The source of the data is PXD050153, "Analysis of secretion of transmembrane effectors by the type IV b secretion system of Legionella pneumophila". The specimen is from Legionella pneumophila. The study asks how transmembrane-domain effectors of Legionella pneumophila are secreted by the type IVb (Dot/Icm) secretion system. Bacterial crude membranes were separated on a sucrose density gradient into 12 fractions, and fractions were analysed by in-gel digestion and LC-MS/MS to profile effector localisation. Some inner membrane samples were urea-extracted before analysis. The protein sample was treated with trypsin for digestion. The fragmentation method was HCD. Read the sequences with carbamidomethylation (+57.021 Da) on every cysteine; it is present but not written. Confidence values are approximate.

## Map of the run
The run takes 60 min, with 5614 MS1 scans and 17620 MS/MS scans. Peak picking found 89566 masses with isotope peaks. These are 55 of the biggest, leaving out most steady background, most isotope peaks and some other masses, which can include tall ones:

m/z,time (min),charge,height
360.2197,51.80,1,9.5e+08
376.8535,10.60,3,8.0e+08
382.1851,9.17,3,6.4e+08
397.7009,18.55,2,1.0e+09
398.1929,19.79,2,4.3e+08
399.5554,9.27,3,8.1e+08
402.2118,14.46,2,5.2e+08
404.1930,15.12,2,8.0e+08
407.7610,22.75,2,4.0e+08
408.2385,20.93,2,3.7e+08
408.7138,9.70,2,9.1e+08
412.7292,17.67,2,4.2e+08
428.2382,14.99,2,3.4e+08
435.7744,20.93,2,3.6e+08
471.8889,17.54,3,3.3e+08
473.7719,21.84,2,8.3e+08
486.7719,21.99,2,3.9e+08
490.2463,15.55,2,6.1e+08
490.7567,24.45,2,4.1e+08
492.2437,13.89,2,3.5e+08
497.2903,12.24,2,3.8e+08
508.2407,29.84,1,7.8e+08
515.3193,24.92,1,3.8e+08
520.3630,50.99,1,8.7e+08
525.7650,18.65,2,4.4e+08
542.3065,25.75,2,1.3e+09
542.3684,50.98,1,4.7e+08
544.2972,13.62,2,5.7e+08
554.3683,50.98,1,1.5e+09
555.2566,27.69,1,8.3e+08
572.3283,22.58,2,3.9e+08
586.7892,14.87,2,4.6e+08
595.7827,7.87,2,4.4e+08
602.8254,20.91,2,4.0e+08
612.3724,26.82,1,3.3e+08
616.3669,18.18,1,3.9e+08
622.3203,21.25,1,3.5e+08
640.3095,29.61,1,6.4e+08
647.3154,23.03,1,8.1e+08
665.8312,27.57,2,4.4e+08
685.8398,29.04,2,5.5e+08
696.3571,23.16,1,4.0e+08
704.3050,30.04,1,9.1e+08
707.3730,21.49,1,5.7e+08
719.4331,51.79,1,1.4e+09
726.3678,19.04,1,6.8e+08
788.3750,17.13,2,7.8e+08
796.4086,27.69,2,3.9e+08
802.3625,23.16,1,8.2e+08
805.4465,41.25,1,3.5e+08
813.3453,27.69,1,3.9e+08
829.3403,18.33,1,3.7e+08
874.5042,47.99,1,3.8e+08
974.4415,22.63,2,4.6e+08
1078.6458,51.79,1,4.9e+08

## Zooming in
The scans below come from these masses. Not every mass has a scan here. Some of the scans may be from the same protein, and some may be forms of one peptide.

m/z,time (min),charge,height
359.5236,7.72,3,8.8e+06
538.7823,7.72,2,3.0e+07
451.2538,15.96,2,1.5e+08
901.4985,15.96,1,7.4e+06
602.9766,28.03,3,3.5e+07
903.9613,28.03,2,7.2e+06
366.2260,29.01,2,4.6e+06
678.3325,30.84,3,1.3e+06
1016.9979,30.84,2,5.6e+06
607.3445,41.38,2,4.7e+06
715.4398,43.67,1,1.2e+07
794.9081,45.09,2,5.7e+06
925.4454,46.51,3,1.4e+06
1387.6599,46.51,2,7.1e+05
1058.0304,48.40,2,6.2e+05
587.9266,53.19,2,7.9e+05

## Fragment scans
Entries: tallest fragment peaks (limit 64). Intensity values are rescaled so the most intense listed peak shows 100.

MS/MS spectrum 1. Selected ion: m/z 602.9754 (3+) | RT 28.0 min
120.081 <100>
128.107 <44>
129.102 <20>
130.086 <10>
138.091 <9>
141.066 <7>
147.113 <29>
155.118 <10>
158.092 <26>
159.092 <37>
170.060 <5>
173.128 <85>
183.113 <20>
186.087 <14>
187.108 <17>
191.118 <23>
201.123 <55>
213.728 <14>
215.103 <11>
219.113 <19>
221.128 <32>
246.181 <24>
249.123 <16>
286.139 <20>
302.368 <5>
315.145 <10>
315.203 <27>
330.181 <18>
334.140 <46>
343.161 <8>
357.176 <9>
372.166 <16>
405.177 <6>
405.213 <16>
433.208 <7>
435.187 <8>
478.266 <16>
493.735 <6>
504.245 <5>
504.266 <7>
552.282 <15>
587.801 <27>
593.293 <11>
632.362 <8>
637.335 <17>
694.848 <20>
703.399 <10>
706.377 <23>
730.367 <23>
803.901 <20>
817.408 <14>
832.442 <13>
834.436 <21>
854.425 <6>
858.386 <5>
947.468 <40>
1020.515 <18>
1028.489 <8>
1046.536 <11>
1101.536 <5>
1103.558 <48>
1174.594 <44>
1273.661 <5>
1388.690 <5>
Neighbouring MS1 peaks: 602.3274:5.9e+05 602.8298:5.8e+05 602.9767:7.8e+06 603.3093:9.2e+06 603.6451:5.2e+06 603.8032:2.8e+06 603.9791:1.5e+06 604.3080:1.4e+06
Fragment ions: y1 = 147.113; y2 = 246.181; y4 = 504.266; y5 = 632.362; y6 = 703.399; y7 = 832.442; y8 = 947.468; y9 = 1046.536; y10 = 1103.558; y10++ = 552.282; y11 = 1174.594; y11++ = 587.801; y12 = 1273.661; y12++ = 637.335; y13 = 1388.690; y13++ = 694.848; y14++ = 730.367; y15++ = 803.901; y16++ = 854.425; b2 = 201.123; y1-H2O = 129.102; y1-NH3 = 130.086; b2-H2O = 183.113; b3-H2O = 330.181; a2 = 173.128; DV-CO internal = 187.108; FA-CO internal = 191.118; DV internal = 215.103; FA internal = 219.113; TF-CO internal = 221.128; TF internal = 249.123; ADV internal = 286.139; FAD internal = 334.140; DVAG internal = 343.161; ADVA internal = 357.176; FADV internal = 433.208; TFAD internal = 435.187; immonium F = 120.081
Ranking:
* VTFADVAGVDEAKEEVK | near certain
Source protein: ATP-dependent zinc metalloprotease FtsH (ftsH, A0AAN5T7W4)

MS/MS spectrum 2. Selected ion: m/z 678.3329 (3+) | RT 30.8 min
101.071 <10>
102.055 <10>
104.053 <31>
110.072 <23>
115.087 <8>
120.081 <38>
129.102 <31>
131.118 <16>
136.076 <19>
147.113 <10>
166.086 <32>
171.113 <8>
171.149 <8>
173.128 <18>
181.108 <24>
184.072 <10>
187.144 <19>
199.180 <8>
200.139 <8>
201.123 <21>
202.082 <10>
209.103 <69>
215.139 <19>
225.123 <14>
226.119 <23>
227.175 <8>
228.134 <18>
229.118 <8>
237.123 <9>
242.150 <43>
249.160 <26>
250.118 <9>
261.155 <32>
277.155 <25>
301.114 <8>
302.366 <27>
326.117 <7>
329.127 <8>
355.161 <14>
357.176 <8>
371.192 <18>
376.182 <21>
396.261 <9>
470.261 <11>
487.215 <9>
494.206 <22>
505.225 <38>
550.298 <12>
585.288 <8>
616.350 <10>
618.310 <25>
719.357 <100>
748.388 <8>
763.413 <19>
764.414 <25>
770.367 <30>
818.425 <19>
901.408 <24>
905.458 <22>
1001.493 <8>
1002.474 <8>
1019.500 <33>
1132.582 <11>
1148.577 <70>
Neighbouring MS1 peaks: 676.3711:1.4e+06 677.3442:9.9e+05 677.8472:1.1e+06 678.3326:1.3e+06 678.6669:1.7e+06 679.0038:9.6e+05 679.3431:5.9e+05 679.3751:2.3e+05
Fragment ions: y1 = 147.113; y2 = 261.155; y3 = 376.182; y4 = 505.225; y5 = 618.310; y6 = 719.357; y7 = 818.425; y8 = 905.458; y9 = 1019.500; y10 = 1132.582; b2 = 242.150; b3 = 371.192; b4 = 470.261; b5 = 585.288; b7 = 770.367; b8 = 901.408; y1-H2O = 129.102; y4-H2O = 487.215; y9-H2O = 1001.493; y9-NH3 = 1002.474; b2-NH3 = 225.123; DQG internal = 301.114; QEV internal = 357.176; immonium Q = 101.071; immonium E = 102.055; immonium M = 104.053
Ranking:
* LQEVDQGMINSVTIEDNK | near certain
Source protein: ATP-dependent zinc metalloprotease FtsH (ftsH, A0AAN5T7W4)

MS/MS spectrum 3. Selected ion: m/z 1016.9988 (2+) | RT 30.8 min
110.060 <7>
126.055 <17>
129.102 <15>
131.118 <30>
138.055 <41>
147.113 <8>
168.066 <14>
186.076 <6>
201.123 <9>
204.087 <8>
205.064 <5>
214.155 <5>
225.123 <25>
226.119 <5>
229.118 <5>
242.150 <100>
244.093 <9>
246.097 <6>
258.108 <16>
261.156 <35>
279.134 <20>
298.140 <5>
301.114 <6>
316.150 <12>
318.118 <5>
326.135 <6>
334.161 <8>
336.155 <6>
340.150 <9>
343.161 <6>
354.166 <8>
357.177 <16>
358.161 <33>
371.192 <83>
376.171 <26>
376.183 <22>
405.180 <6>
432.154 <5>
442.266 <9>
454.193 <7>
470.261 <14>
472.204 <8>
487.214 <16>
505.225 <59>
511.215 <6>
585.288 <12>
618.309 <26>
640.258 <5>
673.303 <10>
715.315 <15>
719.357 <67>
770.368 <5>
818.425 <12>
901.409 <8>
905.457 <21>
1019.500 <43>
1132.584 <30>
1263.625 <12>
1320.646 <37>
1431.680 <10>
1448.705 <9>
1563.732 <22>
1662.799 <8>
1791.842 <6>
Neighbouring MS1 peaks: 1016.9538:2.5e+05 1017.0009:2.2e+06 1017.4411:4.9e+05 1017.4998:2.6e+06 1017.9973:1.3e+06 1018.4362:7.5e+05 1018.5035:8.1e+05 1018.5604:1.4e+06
Same neutral mass as scan 2, in a different charge state and at about the same time. Shared peaks include that scan's y3, y4, y5, y6, y7, y8, y9 and y10.
Fragment ions: y1 = 147.113; y2 = 261.156; y3 = 376.183; y4 = 505.225; y5 = 618.309; y6 = 719.357; y7 = 818.425; y8 = 905.457; y9 = 1019.500; y10 = 1132.584; y11 = 1263.625; y12 = 1320.646; y13 = 1448.705; y14 = 1563.732; y15 = 1662.799; y16 = 1791.842; b2 = 242.150; b3 = 371.192; b4 = 470.261; b5 = 585.288; b7 = 770.368; b8 = 901.409; y1-H2O = 129.102; y4-H2O = 487.214; y13-NH3 = 1431.680; b2-NH3 = 225.123; b3-NH3 = 354.166; a2 = 214.155; a4 = 442.266; VT internal = 201.123; EV internal = 229.118; DQ internal = 244.093; QE internal = 258.108; DQG internal = 301.114; IED-H2O internal = 340.150; VDQ internal = 343.161; QEV internal = 357.177; IED internal = 358.161; DQGM internal = 432.154; QEVD internal = 472.204
Ranking:
* LQEVDQGMINSVTIEDNK | near certain
Source protein: ATP-dependent zinc metalloprotease FtsH (ftsH, A0AAN5T7W4)

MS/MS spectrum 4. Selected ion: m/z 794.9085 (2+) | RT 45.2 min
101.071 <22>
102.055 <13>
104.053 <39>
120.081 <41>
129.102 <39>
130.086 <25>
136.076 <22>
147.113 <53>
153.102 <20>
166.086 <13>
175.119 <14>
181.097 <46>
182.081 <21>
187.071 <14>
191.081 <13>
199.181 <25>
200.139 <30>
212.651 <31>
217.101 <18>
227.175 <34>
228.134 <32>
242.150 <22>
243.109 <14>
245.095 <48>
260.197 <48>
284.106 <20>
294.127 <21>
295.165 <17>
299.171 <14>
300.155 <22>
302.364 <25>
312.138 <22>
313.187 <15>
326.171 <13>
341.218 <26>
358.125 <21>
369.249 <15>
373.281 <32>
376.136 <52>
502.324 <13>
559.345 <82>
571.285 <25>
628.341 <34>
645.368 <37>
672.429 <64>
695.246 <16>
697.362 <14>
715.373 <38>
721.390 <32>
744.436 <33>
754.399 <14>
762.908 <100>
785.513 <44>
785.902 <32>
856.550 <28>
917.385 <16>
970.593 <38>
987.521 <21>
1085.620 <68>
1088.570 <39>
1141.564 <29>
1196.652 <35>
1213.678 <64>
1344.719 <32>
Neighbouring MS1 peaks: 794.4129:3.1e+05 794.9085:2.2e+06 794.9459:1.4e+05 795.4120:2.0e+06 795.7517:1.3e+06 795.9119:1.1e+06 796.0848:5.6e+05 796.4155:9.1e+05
Fragment ions: y1 = 147.113; y2 = 260.197; y3 = 373.281; y4 = 502.324; y5 = 559.345; y6 = 672.429; y7 = 785.513; y8 = 856.550; y9 = 970.593; y10 = 1085.620; y11 = 1213.678; y12 = 1344.719; y13++ = 721.390; b2 = 245.095; b3 = 376.136; b8 = 917.385; y1-H2O = 129.102; y1-NH3 = 130.086; y11-NH3 = 1196.652; b2-CH4SO = 181.097; b3-CH4SO = 312.138; b3-H2O = 358.125; a2 = 217.101; precursor-CH4SO++ = 762.908; precursor-H2O++ = 785.902; GE internal = 187.071; LL-CO internal = 199.181; LL internal = 227.175; NAL internal = 299.171; LGE internal = 300.155; immonium Q = 101.071; immonium E = 102.055; immonium M = 104.053
Ranking:
* M(ox)PMQDNALLGELLK | near certain
Source protein: ATP-dependent zinc metalloprotease FtsH (ftsH, A0AAN5T7W4)

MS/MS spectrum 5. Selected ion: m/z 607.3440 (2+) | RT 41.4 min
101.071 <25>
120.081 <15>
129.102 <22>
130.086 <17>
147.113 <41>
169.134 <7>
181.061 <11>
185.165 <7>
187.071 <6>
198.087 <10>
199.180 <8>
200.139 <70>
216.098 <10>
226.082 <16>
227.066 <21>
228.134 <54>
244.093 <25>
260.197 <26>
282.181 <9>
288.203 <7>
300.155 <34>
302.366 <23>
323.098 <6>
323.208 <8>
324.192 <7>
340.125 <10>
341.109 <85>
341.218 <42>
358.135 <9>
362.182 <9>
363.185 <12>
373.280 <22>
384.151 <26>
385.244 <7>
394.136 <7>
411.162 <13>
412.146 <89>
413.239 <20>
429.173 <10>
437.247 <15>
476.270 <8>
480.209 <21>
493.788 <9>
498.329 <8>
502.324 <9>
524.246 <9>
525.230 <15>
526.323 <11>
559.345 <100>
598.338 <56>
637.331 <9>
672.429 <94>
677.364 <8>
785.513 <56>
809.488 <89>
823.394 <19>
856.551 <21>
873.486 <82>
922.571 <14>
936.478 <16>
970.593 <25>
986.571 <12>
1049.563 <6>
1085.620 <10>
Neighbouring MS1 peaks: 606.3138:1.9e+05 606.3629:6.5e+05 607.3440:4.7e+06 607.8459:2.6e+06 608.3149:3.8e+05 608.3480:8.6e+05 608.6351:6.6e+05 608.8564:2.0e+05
Compared with scan 4, this peptide measures about 375.13 Da lighter. The peaks in common include scan 4's y3, y4, y5, y6, y7, y8, y9 and y10.
Fragment ions: y1 = 147.113; y2 = 260.197; y3 = 373.280; y4 = 502.324; y5 = 559.345; y6 = 672.429; y7 = 785.513; y8 = 856.551; y9 = 970.593; y10 = 1085.620; b2 = 244.093; b3 = 358.135; b4 = 429.173; y1-H2O = 129.102; y1-NH3 = 130.086; b2-H2O = 226.082; b2-NH3 = 227.066; b3-H2O = 340.125; b3-NH3 = 341.109; b4-H2O = 411.162; b4-NH3 = 412.146; b5-H2O = 524.246; b5-NH3 = 525.230; b6-H2O = 637.331; b8-H2O = 823.394; b9-H2O = 936.478; b10-H2O = 1049.563; a1 = 101.071; a2 = 216.098; precursor-H2O++ = 598.338; GE internal = 187.071; LGE internal = 300.155; LLGE internal = 413.239
Ranking:
* QDNALLGELLK | near certain
Source protein: ATP-dependent zinc metalloprotease FtsH (ftsH, A0AAN5T7W4)

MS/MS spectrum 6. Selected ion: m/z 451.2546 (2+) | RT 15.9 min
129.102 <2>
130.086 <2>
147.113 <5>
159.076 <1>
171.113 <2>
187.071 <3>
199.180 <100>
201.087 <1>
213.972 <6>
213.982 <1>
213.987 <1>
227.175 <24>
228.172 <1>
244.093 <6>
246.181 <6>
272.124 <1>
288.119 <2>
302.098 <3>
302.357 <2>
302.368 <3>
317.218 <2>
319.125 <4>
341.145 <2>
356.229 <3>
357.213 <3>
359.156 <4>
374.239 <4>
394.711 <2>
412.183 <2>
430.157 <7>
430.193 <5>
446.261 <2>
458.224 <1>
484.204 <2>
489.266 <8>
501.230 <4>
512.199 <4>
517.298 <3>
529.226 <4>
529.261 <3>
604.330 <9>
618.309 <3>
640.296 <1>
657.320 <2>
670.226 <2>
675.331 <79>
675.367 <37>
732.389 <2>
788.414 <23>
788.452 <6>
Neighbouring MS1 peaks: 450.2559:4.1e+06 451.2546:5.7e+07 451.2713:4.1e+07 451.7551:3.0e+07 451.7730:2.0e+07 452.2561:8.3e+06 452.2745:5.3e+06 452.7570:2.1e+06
Fragment ions: y1 = 147.113; y2 = 246.181; y3 = 374.239; y4 = 489.266; y5 = 618.309; y6 = 675.331; y7 = 788.414; y7++ = 394.711; b2 = 227.175; y1-H2O = 129.102; y1-NH3 = 130.086; y2-H2O = 228.172; y3-H2O = 356.229; y3-NH3 = 357.213; y6-H2O = 657.320; a2 = 199.180; GE-CO internal = 159.076; LG internal = 171.113; GE internal = 187.071; DQ internal = 244.093; GED internal = 302.098; GEDQ internal = 430.157
Ranking:
* LLGEDQVK | near certain
Source protein: ATP-dependent zinc metalloprotease FtsH (ftsH, A0AAN5T7W4)

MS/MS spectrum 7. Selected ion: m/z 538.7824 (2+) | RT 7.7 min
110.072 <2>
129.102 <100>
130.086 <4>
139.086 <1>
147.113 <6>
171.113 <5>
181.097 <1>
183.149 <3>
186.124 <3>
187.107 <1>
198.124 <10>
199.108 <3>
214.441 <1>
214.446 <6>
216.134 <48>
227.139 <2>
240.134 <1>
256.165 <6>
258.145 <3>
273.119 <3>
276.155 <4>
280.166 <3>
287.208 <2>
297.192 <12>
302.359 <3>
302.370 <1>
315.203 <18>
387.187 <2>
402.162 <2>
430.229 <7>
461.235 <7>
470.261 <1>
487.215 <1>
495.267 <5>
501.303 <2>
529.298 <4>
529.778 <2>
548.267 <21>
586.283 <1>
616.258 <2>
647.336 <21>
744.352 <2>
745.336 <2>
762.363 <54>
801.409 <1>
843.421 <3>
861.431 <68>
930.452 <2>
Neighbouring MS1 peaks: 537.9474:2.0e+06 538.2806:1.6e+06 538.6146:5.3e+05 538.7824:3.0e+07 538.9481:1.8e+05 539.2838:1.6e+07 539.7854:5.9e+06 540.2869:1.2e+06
Fragment ions: y1 = 147.113; y2 = 276.155; y4 = 461.235; y5 = 548.267; y6 = 647.336; y7 = 762.363; y8 = 861.431; y9++ = 495.267; b2 = 216.134; b3 = 315.203; b4 = 430.229; b5 = 529.298; b8 = 801.409; b9 = 930.452; y1-H2O = 129.102; y1-NH3 = 130.086; y2-H2O = 258.145; y3-NH3 = 387.187; y7-H2O = 744.352; y7-NH3 = 745.336; y8-H2O = 843.421; b2-H2O = 198.124; b2-NH3 = 199.108; b3-H2O = 297.192; a3 = 287.208; a5 = 501.303; precursor-H2O++ = 529.778; VS internal = 187.107; SGQ internal = 273.119; SGQE internal = 402.162
Ranking:
* SKVDVSGQEK | near certain
Source protein: ATP-dependent zinc metalloprotease FtsH (ftsH, A0AAN5T7W4)

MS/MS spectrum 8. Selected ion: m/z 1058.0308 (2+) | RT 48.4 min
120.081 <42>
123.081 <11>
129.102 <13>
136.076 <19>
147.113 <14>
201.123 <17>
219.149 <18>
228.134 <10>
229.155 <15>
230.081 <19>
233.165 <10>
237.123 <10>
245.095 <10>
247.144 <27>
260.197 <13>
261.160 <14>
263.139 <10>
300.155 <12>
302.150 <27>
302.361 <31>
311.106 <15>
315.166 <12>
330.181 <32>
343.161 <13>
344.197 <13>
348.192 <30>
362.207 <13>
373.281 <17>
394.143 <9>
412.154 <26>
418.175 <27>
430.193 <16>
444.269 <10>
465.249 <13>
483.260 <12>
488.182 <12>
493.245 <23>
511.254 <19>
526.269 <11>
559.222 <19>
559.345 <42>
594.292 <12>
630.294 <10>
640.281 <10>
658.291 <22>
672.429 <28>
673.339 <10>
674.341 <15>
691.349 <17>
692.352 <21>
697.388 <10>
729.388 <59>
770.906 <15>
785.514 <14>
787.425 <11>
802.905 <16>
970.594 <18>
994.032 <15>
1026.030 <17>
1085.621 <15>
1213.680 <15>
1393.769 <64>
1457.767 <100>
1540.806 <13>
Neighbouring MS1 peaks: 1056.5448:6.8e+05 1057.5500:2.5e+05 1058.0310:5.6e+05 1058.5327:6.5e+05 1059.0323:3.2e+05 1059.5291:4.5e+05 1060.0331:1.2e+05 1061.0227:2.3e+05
Against scan 4, the neutral mass is about 526.24 Da heavier. Recurring here: scan 4's y2, y3, y5, y6, y7, y9, y10 and y11.
Fragment ions: y1 = 147.113; y2 = 260.197; y3 = 373.281; y5 = 559.345; y6 = 672.429; y7 = 785.514; y9 = 970.594; y10 = 1085.621; y11 = 1213.680; y13 = 1457.767; y13++ = 729.388; y14++ = 802.905; b2 = 247.144; b3 = 348.192; b4 = 511.254; b5 = 658.291; y1-H2O = 129.102; y13-CH4SO = 1393.769; y13-CH4SO++ = 697.388; y14-CH4SO = 1540.806; y14-CH4SO++ = 770.906; b3-H2O = 330.181; b4-H2O = 493.245; b5-CH4SO = 594.292; b5-H2O = 640.281; b6-CH4SO = 691.349; a2 = 219.149; a4 = 483.260; a5 = 630.294; precursor-CH4SO++ = 1026.030; VT internal = 201.123; M(ox)P internal = 245.095; LGE internal = 300.155; YM(ox) internal = 311.106; TYM(ox)-H2O internal = 394.143; TYM(ox) internal = 412.154; PM(ox)QD internal = 488.182; immonium F = 120.081; immonium Y = 136.076
Ranking:
* FVTYM(ox)PM(ox)QDNALLGELLK | near certain
Source protein: ATP-dependent zinc metalloprotease FtsH (ftsH, A0AAN5T7W4)

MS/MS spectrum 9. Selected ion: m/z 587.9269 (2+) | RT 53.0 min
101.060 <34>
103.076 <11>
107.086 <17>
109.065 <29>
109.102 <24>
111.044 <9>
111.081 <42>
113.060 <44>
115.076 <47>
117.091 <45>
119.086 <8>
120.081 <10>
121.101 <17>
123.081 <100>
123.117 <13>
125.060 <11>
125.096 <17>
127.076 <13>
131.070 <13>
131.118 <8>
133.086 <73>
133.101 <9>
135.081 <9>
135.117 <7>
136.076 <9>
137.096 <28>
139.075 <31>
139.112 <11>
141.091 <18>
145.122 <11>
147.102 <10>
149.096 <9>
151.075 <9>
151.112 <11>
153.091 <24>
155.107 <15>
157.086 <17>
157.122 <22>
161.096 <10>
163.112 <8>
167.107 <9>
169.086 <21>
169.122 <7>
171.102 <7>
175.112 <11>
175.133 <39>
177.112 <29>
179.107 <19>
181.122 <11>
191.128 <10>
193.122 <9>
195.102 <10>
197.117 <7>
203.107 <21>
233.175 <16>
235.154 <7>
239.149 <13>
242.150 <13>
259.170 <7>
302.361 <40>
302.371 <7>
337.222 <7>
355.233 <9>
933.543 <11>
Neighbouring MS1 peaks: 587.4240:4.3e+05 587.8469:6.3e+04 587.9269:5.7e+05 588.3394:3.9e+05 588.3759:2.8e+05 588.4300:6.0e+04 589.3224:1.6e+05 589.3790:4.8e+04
Fragment ions: -
Ranking: no peptide assigned

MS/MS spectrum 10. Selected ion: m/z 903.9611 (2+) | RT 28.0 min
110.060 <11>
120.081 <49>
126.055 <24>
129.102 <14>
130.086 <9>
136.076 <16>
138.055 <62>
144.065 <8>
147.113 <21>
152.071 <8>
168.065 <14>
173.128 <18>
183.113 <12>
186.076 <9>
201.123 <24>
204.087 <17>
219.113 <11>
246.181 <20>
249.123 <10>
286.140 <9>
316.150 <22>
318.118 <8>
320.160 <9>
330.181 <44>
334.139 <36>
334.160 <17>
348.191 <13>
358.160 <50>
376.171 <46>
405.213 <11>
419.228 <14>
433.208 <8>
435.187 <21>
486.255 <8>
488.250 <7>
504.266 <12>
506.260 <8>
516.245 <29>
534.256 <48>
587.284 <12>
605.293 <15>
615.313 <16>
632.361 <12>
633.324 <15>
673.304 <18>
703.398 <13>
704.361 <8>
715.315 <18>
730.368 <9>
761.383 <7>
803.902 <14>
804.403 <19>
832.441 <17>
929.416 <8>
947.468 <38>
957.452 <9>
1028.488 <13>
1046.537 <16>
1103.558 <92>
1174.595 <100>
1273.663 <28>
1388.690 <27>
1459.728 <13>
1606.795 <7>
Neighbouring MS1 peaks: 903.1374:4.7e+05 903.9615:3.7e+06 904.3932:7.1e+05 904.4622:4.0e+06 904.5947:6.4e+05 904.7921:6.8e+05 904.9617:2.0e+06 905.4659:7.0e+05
The same neutral mass as scan 1, in a different charge state and at about the same time. Recurring here: that scan's y8, y9, y10, y11, y12, y13, y14++ and y15++.
Fragment ions: y1 = 147.113; y2 = 246.181; y4 = 504.266; y5 = 632.361; y6 = 703.398; y7 = 832.441; y8 = 947.468; y9 = 1046.537; y10 = 1103.558; y11 = 1174.595; y12 = 1273.663; y13 = 1388.690; y14 = 1459.728; y14++ = 730.368; y15 = 1606.795; y15++ = 803.902; b2 = 201.123; b3 = 348.191; b4 = 419.228; b5 = 534.256; b6 = 633.324; b7 = 704.361; b8 = 761.383; y1-H2O = 129.102; y1-NH3 = 130.086; y4-H2O = 486.255; b2-H2O = 183.113; b3-H2O = 330.181; b5-H2O = 516.245; b6-H2O = 615.313; a2 = 173.128; a5 = 506.260; FA internal = 219.113; TF internal = 249.123; ADV internal = 286.140; TFA internal = 320.160; FAD internal = 334.139; EEV internal = 358.160; FADV internal = 433.208; TFAD internal = 435.187; immonium F = 120.081; y15++ iso1 = 804.403
Ranking:
* VTFADVAGVDEAKEEVK | near certain
Source protein: ATP-dependent zinc metalloprotease FtsH (ftsH, A0AAN5T7W4)

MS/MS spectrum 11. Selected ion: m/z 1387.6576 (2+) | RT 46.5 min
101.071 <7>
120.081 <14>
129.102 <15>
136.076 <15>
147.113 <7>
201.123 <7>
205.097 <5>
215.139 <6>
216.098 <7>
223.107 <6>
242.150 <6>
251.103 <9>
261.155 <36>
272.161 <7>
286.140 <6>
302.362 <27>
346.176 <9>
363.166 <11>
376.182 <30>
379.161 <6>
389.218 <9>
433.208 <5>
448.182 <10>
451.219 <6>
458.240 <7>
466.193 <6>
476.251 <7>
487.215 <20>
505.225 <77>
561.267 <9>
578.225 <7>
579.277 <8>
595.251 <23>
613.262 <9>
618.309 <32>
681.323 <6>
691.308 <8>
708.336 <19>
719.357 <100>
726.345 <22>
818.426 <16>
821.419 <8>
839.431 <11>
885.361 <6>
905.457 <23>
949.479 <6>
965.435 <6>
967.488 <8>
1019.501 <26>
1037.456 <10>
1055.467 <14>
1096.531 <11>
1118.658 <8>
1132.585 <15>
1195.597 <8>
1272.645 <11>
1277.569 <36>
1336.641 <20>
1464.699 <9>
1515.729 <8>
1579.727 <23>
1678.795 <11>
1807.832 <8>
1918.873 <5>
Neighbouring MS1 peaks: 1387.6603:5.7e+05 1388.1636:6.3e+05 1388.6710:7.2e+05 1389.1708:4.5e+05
Against scan 3, this peptide measures about 741.32 Da heavier. Recurring here: scan 3's y3, y4, y5, y6, y7, y8, y9 and y10.
Fragment ions: y1 = 147.113; y2 = 261.155; y3 = 376.182; y4 = 505.225; y5 = 618.309; y6 = 719.357; y7 = 818.426; y8 = 905.457; y9 = 1019.501; y10 = 1132.585; y12 = 1336.641; y13 = 1464.699; y14 = 1579.727; y15 = 1678.795; y16 = 1807.832; b2 = 201.123; b4 = 451.219; b5 = 579.277; b6 = 726.345; b7 = 839.431; b8 = 967.488; b9 = 1096.531; b10 = 1195.597; y1-H2O = 129.102; y4-H2O = 487.215; y12-CH4SO = 1272.645; y14-CH4SO = 1515.729; y17-NH3 = 1918.873; b3-H2O = 346.176; b4-H2O = 433.208; b5-H2O = 561.267; b6-H2O = 708.336; b7-H2O = 821.419; b8-H2O = 949.479; TI internal = 215.139; SQ internal = 216.098; SY-CO internal = 223.107; LQ internal = 242.150; SY internal = 251.103; SQF internal = 363.166; YSQ internal = 379.161; QFL internal = 389.218; SYSQ internal = 466.193; SQFL internal = 476.251; immonium Q = 101.071; immonium F = 120.081; immonium Y = 136.076
Ranking:
* ISYSQFLQEVDQGM(ox)INSVTIEDNK | near certain
Source protein: ATP-dependent zinc metalloprotease FtsH (ftsH, A0AAN5T7W4)

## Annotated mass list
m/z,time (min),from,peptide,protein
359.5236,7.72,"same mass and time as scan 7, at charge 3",SKVDVSGQEK,ftsH
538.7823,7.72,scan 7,SKVDVSGQEK,ftsH
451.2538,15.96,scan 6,LLGEDQVK,ftsH
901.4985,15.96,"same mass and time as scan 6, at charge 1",LLGEDQVK,ftsH
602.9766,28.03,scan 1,VTFADVAGVDEAKEEVK,ftsH
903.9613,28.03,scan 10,VTFADVAGVDEAKEEVK,ftsH
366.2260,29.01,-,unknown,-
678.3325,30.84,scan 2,LQEVDQGMINSVTIEDNK,ftsH
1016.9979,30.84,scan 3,LQEVDQGMINSVTIEDNK,ftsH
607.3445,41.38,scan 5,QDNALLGELLK,ftsH
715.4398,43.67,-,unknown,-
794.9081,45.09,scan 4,M(ox)PMQDNALLGELLK,ftsH
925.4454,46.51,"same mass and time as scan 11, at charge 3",ISYSQFLQEVDQGM(ox)INSVTIEDNK,ftsH
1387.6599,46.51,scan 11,ISYSQFLQEVDQGM(ox)INSVTIEDNK,ftsH
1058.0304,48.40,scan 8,FVTYM(ox)PM(ox)QDNALLGELLK,ftsH
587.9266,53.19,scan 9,unknown,-

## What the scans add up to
- Scans 1, 2, 3, 4, 5, 6, 7, 8, 10 and 11: 8 peptides of ATP-dependent zinc metalloprotease FtsH (ftsH, A0AAN5T7W4). These scans cover residues 35-58, 70-97 and 145-169 of its 639 residues.